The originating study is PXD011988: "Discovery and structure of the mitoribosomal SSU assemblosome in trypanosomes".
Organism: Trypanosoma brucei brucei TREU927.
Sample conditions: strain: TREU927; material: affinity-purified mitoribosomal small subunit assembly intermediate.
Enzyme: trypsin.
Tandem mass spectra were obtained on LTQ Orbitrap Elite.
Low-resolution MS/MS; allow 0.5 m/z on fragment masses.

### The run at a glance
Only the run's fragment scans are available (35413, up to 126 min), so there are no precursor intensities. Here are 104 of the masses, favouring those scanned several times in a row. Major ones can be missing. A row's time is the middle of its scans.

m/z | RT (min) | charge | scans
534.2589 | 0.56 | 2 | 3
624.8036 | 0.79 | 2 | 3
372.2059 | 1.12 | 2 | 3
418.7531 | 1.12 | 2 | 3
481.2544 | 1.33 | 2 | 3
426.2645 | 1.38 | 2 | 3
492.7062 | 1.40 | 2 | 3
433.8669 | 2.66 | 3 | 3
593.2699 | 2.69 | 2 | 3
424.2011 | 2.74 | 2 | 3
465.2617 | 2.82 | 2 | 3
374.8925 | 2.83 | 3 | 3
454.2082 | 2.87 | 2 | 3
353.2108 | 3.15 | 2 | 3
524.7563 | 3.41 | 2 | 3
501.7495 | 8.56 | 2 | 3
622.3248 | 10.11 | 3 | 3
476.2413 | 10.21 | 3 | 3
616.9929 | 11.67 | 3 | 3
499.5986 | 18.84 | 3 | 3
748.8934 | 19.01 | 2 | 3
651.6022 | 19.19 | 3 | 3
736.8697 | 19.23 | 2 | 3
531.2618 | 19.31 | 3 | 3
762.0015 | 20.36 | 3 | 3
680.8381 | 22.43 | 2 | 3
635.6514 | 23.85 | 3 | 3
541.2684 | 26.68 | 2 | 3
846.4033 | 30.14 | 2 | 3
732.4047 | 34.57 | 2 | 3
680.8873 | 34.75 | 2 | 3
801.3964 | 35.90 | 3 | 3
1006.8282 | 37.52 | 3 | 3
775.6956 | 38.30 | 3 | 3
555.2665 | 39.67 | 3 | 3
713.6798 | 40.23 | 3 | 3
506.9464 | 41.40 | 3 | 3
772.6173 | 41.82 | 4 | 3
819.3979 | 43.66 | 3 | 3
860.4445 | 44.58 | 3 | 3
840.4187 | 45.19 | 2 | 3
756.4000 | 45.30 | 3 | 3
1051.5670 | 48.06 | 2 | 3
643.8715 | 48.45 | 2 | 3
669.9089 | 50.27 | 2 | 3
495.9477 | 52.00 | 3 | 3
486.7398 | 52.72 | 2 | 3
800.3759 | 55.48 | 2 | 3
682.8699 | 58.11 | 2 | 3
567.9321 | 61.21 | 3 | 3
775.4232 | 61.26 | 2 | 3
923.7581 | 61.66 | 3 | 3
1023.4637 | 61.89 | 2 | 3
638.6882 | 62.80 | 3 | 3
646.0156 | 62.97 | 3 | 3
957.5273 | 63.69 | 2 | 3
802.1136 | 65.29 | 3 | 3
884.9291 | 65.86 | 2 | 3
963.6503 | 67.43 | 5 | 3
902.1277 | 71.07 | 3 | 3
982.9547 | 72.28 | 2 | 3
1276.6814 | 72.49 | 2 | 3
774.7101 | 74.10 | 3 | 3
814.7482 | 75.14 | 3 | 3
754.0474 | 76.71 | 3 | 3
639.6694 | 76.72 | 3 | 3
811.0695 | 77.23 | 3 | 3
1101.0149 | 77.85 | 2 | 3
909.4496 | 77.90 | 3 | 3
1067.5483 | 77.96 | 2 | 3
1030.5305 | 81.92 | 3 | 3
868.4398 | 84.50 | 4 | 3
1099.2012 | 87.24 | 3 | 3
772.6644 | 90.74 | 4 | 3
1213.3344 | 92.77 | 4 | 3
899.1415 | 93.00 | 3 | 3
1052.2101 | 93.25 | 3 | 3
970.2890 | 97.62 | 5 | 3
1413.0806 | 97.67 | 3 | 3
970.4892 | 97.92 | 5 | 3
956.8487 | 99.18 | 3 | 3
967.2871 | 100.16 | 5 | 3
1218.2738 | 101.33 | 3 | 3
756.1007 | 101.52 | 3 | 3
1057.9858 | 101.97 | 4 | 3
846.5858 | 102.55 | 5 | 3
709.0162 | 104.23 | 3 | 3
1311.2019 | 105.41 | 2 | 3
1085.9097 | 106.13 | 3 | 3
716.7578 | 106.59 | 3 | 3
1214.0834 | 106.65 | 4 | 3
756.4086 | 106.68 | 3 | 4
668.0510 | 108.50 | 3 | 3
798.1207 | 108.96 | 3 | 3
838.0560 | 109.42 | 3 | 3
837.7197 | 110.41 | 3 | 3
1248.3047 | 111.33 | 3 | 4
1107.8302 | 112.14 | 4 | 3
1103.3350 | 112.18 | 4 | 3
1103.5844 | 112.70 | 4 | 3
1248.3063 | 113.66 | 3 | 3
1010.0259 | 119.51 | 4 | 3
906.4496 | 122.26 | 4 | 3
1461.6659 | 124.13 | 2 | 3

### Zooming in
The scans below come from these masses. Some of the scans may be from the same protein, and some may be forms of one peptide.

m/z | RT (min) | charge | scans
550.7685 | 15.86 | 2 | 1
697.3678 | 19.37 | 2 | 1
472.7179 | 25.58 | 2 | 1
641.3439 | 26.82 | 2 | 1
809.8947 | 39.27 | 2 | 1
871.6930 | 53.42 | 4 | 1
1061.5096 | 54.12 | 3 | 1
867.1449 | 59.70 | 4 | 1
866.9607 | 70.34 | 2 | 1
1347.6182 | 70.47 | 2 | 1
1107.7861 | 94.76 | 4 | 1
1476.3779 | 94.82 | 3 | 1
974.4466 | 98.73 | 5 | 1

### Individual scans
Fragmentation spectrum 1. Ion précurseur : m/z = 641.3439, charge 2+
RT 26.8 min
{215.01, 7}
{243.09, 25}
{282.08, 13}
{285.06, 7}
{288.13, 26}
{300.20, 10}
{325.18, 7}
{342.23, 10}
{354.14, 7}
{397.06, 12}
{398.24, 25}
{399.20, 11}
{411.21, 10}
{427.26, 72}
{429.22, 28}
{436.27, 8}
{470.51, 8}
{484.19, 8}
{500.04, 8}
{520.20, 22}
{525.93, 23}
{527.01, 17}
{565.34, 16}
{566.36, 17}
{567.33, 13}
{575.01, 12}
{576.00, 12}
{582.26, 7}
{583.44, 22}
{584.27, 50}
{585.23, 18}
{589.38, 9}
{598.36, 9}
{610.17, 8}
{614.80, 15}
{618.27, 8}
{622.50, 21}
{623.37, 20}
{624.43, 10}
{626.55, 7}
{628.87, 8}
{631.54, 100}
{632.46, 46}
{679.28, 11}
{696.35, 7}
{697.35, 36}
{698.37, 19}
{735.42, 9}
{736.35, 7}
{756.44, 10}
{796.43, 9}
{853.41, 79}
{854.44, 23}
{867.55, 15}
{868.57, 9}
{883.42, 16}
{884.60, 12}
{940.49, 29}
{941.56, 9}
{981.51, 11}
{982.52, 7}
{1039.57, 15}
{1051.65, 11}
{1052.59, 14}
Interpreted peaks: 756.44 [y7], 853.41 [y8], 427.26 [y8++], 940.49 [y9], 1039.57 [y10], 243.09 [b2], 342.23 [b3], 429.22 [b4], 285.06 [y2-H2O], 325.18 [b3-NH3], 411.21 [b4-H2O], 215.01 [a2], 854.44 [y8 isotope], 941.56 [y9 isotope]
Likeliest peptide: LEVSPPADIGQR [0.90]

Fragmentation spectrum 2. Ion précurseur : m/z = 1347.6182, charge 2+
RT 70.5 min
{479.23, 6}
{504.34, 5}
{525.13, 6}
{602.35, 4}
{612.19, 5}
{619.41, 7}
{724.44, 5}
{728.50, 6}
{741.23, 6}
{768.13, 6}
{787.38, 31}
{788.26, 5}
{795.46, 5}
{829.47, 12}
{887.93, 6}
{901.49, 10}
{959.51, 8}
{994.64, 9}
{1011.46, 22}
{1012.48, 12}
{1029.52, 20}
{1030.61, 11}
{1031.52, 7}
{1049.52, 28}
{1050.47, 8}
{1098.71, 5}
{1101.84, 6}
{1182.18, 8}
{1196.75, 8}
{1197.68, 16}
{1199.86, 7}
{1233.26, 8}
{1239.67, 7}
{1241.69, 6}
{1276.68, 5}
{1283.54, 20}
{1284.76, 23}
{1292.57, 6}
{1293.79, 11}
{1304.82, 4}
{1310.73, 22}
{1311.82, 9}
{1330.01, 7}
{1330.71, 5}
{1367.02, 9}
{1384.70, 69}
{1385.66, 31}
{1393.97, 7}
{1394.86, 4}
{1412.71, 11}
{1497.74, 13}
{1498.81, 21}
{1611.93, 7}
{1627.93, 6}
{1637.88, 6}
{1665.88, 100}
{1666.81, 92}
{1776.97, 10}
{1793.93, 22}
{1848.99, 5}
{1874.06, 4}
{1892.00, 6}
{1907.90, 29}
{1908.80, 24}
Interpreted peaks: 728.50 [y6], 829.47 [y7], 1049.52 [y9], 1196.75 [y10], 1283.54 [y11], 1384.70 [y12], 1497.74 [y13], 1665.88 [y15], 1793.93 [y16], 1907.90 [y17], 1182.18 [y22++], 1239.67 [y23++], 787.38 [b8], 901.49 [b9], 1029.52 [b10], 1197.68 [b12], 1310.73 [b13], 1498.81 [b15], 1776.97 [y16-NH3], 1011.46 [b10-H2O], 1292.57 [b13-H2O], 1293.79 [b13-NH3], 1627.93 [b16-H2O], 1848.99 [b18-NH3], 1098.71 [a11], 788.26 [b8 isotope], 1030.61 [b10 isotope], 1050.47 [y9 isotope], 1311.82 [b13 isotope], 1385.66 [y12 isotope], 1666.81 [y15 isotope], 1908.80 [y17 isotope]
Likeliest peptide: TDDGGDLINQPAITSFGYTESFMSK [0.99]

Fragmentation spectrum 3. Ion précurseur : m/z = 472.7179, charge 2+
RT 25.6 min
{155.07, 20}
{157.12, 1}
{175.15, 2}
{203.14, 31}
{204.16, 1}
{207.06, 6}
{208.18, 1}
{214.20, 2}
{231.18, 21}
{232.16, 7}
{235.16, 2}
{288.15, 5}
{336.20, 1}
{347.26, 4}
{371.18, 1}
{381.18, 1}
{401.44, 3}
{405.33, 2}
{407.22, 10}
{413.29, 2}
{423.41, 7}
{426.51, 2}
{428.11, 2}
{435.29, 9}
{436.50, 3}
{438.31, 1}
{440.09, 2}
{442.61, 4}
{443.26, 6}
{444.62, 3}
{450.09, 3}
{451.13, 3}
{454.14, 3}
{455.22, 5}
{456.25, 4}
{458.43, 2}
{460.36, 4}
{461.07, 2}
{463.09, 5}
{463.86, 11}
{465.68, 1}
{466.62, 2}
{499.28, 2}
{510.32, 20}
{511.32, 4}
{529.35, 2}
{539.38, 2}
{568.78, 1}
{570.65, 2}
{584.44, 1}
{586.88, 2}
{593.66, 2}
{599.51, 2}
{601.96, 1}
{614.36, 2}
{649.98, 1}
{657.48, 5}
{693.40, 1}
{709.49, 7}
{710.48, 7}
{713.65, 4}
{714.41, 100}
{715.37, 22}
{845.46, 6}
Interpreted peaks: no ion series assigned
Likeliest peptide: unknown

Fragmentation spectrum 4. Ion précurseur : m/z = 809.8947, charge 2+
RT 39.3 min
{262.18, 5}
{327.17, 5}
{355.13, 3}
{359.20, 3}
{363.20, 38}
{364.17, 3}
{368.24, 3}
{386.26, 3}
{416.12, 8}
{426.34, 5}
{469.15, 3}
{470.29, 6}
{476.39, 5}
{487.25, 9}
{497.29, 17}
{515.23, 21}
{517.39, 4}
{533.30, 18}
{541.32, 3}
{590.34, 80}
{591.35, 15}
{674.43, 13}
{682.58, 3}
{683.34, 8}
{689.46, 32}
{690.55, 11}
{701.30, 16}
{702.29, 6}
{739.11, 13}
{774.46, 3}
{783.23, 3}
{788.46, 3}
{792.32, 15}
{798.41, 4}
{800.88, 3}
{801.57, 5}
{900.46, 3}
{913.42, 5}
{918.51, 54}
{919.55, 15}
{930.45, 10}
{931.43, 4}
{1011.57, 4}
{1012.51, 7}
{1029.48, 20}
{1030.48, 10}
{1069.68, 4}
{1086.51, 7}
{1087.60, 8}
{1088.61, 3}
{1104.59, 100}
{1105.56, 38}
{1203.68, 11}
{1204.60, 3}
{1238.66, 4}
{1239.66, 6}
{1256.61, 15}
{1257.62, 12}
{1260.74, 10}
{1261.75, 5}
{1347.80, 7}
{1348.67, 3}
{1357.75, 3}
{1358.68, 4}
Interpreted peaks: 476.39 [y4], 533.30 [y5], 517.39 [y10++], 1104.59 [y11], 674.43 [y13++], 386.26 [b4], 515.23 [b5], 1087.60 [y11-NH3], 368.24 [b4-H2O], 497.29 [b5-H2O], 487.25 [a5], 800.88 [p-H2O++], 1088.61 [y11-NH3 isotope], 1105.56 [y11 isotope]
Likeliest peptide: TAVNEALSADNGGFPR [0.90]

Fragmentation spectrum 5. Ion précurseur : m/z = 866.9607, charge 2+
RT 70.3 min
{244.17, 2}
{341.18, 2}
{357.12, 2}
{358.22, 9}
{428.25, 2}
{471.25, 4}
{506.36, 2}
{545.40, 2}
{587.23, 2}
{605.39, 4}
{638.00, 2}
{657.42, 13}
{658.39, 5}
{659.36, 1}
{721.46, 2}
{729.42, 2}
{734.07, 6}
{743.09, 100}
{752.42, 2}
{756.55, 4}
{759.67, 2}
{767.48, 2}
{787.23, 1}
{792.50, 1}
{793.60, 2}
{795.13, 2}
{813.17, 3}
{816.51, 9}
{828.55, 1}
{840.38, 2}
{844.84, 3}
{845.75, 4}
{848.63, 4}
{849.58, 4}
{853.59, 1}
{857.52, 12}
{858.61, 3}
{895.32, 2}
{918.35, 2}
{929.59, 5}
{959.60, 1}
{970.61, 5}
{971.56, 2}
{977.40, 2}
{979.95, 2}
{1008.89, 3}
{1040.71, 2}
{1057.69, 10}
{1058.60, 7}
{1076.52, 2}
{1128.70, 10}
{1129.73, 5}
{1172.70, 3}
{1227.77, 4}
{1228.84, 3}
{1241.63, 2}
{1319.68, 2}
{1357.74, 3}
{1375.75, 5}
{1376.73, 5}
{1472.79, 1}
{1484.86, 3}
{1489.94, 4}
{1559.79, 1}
Interpreted peaks: 244.17 [y2], 358.22 [y3], 471.25 [y4], 657.42 [y5], 756.55 [y6], 857.52 [y7], 970.61 [y8], 1057.69 [y9], 1128.70 [y10], 1227.77 [y11], 1484.86 [y13], 743.09 [y13++], 506.36 [b4], 605.39 [b5], 1076.52 [b10], 1375.75 [b12], 1489.94 [b13], 341.18 [y3-NH3], 1040.71 [y9-NH3], 734.07 [y13-H2O++], 587.23 [b5-H2O], 1357.74 [b12-H2O], 1472.79 [b13-NH3], 858.61 [y7 isotope], 971.56 [y8 isotope], 1129.73 [y10 isotope], 1228.84 [y11 isotope], 1376.73 [b12 isotope]
Likeliest peptide: FTPC[Carbamidomethyl]VASLTVWLNPK [0.99]

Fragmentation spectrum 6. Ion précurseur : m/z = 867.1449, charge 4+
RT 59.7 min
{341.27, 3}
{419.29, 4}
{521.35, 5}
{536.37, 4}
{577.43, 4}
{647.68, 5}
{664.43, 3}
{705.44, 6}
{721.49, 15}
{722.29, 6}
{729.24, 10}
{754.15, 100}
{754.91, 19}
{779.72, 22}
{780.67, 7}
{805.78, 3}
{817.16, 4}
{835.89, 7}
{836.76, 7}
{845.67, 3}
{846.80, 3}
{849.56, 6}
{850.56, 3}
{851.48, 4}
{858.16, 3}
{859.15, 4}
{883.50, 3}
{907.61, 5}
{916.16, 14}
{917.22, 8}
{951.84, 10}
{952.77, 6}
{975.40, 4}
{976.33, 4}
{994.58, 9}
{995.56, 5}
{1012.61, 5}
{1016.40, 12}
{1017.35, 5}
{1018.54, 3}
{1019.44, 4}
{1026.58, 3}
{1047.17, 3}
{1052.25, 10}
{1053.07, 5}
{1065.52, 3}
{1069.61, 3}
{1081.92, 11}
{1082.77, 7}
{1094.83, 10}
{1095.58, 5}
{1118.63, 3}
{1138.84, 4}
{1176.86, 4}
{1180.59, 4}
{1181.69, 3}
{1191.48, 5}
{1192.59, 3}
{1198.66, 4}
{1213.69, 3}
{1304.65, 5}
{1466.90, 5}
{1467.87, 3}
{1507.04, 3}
Interpreted peaks: 729.24 [y12++], 779.72 [y13++], 916.16 [y15++], 951.84 [y16++], 1016.40 [y17++], 1081.92 [y18++], 721.49 [y18+++], 1052.25 [y26+++], 1094.83 [y28+++], 1191.48 [b11], 1304.65 [b12], 1192.59 [b11 isotope]
Likeliest peptide: LAGATEDEC[Carbamidomethyl]EDIMEAC[Carbamidomethyl]ITYGMNHAIIERPR [0.99]

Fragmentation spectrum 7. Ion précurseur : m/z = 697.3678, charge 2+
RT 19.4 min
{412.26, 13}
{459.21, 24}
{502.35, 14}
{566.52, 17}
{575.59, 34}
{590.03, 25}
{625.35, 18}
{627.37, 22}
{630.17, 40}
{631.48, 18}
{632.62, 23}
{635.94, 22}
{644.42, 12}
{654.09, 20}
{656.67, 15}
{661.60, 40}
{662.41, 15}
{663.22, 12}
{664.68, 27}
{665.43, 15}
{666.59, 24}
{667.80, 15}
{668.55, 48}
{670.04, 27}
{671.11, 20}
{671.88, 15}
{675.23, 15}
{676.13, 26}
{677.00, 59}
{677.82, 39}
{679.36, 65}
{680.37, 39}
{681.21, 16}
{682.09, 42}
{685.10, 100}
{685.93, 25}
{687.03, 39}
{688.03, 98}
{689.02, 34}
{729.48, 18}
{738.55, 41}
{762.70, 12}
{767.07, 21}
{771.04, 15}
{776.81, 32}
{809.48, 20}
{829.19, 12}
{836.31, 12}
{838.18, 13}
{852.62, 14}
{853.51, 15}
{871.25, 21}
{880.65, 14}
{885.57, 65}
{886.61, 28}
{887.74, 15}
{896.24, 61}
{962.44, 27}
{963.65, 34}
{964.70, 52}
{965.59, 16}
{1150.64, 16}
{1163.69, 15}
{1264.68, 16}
Interpreted peaks: no ion series assigned
Likeliest peptide: no peptide assigned

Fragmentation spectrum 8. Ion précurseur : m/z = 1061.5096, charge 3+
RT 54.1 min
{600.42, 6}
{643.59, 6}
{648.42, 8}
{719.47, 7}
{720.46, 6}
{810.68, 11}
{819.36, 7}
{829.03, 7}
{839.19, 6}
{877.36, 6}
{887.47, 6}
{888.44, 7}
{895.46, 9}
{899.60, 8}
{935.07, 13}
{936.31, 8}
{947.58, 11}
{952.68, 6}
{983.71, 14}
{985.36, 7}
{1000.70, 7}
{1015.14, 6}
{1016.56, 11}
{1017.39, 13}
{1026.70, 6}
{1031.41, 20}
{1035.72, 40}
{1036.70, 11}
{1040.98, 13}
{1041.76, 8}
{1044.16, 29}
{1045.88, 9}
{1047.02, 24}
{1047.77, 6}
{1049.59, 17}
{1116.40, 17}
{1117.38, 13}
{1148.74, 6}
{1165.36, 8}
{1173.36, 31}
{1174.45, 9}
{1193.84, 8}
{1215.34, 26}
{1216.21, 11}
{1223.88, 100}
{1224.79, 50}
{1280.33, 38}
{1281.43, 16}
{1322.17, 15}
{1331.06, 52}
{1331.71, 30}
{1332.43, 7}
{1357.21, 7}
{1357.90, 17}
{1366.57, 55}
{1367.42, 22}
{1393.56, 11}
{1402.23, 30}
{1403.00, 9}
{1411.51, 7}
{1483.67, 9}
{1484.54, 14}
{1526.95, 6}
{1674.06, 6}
Interpreted peaks: 1035.72 [y8], 1148.74 [y9], 1674.06 [y14], 1116.40 [y19++], 1173.36 [y20++], 1223.88 [y21++], 1280.33 [y22++], 1331.06 [y23++], 1366.57 [y24++], 935.07 [y25+++], 1483.67 [y26++], 1331.71 [y11-NH3], 1357.21 [y24-H2O++], 1036.70 [y8 isotope]
Likeliest peptide: GC[Carbamidomethyl]YAATITNTVELDHMGSIIPKDEYEVR [0.90]

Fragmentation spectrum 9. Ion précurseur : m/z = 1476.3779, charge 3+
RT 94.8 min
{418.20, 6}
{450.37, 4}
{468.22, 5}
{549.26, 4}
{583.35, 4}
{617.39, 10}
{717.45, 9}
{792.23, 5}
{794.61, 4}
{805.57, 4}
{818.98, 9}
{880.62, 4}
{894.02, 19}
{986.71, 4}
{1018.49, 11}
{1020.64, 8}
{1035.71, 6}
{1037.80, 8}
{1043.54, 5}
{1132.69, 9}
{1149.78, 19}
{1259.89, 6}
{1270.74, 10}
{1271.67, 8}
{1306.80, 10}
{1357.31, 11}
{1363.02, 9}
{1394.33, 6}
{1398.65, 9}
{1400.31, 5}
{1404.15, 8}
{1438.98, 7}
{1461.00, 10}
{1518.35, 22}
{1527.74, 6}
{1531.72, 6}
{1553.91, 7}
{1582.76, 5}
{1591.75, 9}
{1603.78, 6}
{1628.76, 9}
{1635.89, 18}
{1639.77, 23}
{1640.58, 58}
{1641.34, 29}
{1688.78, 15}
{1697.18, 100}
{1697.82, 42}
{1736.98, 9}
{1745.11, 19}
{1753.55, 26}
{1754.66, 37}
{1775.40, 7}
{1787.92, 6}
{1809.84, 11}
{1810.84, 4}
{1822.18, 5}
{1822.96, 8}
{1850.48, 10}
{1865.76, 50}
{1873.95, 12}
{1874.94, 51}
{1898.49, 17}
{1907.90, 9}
Interpreted peaks: 418.20 [y3], 717.45 [y6], 880.62 [y7], 1270.74 [y10], 1635.89 [y13], 1394.33 [y23++], 1639.77 [y27++], 1697.18 [y28++], 1753.55 [y29++], 1809.84 [y30++], 1873.95 [y31++], 1363.02 [y34+++], 1035.71 [b9], 1553.91 [b13], 1787.92 [b15], 1132.69 [b10-NH3], 1149.78 [b10 or y19++], 1271.67 [y10 isotope]
Likeliest peptide: NNLPELQLLNPFC[Carbamidomethyl]SFTIQELSFGEPHMYINYTPTDQR [0.90]

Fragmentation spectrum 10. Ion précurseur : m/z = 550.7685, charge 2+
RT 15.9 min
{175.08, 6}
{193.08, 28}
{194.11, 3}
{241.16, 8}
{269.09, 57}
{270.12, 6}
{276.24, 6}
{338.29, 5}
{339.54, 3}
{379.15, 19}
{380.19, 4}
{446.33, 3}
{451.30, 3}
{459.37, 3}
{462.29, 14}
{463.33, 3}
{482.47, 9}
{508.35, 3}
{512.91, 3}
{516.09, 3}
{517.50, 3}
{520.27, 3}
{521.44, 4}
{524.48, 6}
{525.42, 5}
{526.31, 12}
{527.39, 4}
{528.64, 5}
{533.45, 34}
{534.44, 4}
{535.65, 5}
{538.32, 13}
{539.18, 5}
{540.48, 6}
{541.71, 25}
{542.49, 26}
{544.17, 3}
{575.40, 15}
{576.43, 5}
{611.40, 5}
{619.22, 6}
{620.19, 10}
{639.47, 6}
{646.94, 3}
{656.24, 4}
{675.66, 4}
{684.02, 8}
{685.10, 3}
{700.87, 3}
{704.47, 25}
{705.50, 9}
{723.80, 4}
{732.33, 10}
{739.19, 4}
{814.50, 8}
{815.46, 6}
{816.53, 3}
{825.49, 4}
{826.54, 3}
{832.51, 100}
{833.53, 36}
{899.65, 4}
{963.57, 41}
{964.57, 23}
Interpreted peaks: 175.08 [y1], 276.24 [y2], 462.29 [y3], 575.40 [y4], 704.47 [y5], 832.51 [y6], 963.57 [y7], 482.47 [y7++], 269.09 [b2], 526.31 [b4], 639.47 [b5], 825.49 [b6], 814.50 [y6-H2O], 379.15 [b3-H2O], 508.35 [b4-H2O], 241.16 [a2], 611.40 [a5], 541.71 [p-H2O++], 463.33 [y3 isotope], 527.39 [b4 isotope], 576.43 [y4 isotope], 705.50 [y5 isotope], 826.54 [b6 isotope], 833.53 [y6 isotope], 964.57 [y7 isotope]
Likeliest peptide: HMQELWTR [0.99]

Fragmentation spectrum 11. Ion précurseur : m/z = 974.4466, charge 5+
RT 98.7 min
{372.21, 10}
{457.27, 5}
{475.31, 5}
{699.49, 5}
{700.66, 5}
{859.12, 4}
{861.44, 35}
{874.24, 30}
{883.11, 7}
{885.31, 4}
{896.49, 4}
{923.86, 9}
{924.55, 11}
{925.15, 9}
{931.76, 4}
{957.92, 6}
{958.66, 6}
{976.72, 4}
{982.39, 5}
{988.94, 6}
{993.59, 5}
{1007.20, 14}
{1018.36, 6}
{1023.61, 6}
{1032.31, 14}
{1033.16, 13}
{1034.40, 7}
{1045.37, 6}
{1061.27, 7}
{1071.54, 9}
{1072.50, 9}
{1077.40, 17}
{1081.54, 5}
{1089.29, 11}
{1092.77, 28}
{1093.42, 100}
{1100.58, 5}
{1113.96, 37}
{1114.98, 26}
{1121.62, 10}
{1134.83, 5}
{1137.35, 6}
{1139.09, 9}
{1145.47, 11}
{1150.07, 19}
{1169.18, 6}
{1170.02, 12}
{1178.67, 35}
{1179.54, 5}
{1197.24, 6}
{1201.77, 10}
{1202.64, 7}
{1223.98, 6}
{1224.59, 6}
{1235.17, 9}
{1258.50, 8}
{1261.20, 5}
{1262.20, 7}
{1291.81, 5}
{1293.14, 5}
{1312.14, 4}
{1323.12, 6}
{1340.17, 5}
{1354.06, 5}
Interpreted peaks: no ion series assigned
Likeliest peptide: no confident match

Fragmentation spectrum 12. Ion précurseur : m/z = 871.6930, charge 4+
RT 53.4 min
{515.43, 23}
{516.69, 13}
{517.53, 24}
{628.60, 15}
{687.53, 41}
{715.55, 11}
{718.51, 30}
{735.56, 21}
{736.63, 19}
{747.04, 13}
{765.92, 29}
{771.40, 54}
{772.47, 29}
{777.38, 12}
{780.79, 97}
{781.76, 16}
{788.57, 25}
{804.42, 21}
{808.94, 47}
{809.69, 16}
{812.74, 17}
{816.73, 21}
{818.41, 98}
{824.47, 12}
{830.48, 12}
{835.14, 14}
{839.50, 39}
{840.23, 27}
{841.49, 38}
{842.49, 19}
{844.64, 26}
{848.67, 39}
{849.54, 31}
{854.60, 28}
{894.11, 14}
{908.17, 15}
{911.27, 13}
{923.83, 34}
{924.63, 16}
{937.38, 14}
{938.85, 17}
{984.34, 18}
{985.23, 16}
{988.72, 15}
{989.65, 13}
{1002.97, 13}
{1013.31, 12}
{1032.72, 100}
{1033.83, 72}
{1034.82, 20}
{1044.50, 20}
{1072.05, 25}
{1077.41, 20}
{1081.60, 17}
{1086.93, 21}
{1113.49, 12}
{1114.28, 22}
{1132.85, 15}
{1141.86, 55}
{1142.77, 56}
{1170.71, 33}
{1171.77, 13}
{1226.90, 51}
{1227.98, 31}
Interpreted peaks: no ion series assigned
Likeliest peptide: none found

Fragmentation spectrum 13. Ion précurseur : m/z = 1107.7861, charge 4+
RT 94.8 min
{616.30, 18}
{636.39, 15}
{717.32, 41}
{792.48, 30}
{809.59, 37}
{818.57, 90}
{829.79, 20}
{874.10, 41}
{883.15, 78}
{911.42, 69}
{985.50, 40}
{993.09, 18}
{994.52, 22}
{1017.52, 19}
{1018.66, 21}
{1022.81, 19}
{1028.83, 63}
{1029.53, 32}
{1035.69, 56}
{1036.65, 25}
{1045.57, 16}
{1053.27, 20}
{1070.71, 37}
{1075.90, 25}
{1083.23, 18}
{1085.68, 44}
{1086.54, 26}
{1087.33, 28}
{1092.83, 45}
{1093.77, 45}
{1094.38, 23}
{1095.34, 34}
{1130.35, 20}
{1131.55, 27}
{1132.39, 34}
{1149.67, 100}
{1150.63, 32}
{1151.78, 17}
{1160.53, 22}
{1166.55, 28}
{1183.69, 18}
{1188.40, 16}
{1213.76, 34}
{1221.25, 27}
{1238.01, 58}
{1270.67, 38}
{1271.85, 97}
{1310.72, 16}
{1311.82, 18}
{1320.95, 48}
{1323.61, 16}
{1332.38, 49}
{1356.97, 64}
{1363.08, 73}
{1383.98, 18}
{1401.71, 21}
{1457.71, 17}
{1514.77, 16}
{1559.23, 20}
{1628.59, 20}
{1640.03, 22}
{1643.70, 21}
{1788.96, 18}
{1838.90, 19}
Interpreted peaks: 616.30 [y5], 717.32 [y6], 994.52 [y8], 1270.67 [y10], 1401.71 [y11], 818.57 [y13++], 883.15 [y14++], 911.42 [y15++], 1213.76 [y20++], 1320.95 [y22++], 1640.03 [y27++], 1363.08 [y34+++], 1035.69 [b9], 1130.35 [b19++], 1332.38 [b23++], 1311.82 [y22-H2O++], 792.48 [b7-NH3], 1017.52 [b9-H2O], 1018.66 [b9-NH3], 1221.25 [b21-H2O++], 809.59 [b7 or y20+++], 1131.55 [b10-H2O or y28+++], 1149.67 [b10 or y19++], 1036.65 [b9 isotope]
Likeliest peptide: NNLPELQLLNPFC[Carbamidomethyl]SFTIQELSFGEPHMYINYTPTDQR selected as M+1 [0.65]; alternatively NNLPELQLLN[Deamidated]PFC[Carbamidomethyl]SFTIQELSFGEPHMYINYTPTDQR [0.05]

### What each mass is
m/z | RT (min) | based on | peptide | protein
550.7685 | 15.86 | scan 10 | HMQELWTR | Uncharacterized protein (Q38EH2)
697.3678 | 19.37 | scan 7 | unlabelled | -
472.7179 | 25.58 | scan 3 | unlabelled | -
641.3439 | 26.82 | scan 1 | LEVSPPADIGQR | NADH dehydrogenase subunit NI8M (Q380Z9)
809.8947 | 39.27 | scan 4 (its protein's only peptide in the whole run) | TAVNEALSADNGGFPR | Tb04.1D20.550 (rests on one peptide)
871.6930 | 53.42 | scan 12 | unlabelled | -
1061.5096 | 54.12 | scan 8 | GC[Carbamidomethyl]YAATITNTVELDHMGSIIPKDEYEVR | Uncharacterized protein (Q38EH2)
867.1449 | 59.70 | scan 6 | LAGATEDEC[Carbamidomethyl]EDIMEAC[Carbamidomethyl]ITYGMNHAIIERPR | NADH dehydrogenase subunit NI8M (Q380Z9)
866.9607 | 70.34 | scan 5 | FTPC[Carbamidomethyl]VASLTVWLNPK | NADH dehydrogenase subunit NI8M (Q380Z9)
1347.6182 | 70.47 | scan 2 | TDDGGDLINQPAITSFGYTESFMSK | NADH dehydrogenase subunit NI8M (Q380Z9)
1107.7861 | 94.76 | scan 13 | NNLPELQLLNPFC[Carbamidomethyl]SFTIQELSFGEPHMYINYTPTDQR selected as M+1 (uncertain) | NADH dehydrogenase subunit NI8M (Q380Z9), if the peptide is right
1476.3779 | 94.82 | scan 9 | NNLPELQLLNPFC[Carbamidomethyl]SFTIQELSFGEPHMYINYTPTDQR | NADH dehydrogenase subunit NI8M (Q380Z9)
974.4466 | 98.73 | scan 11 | unlabelled | -

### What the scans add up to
- Scans 1, 2, 5, 6 and 9: 5 peptides of NADH dehydrogenase subunit NI8M (Tb11.01.8630, Q380Z9). These scans cover residues 7-21, 34-70 and 74-140 of its 165 residues. Scan 13 may belong here too.
- Scans 8 and 10: 2 peptides of Uncharacterized protein (Tb09.v1.0420, Q38EH2). These scans cover residues 79-106 and 124-131 of its 198 residues.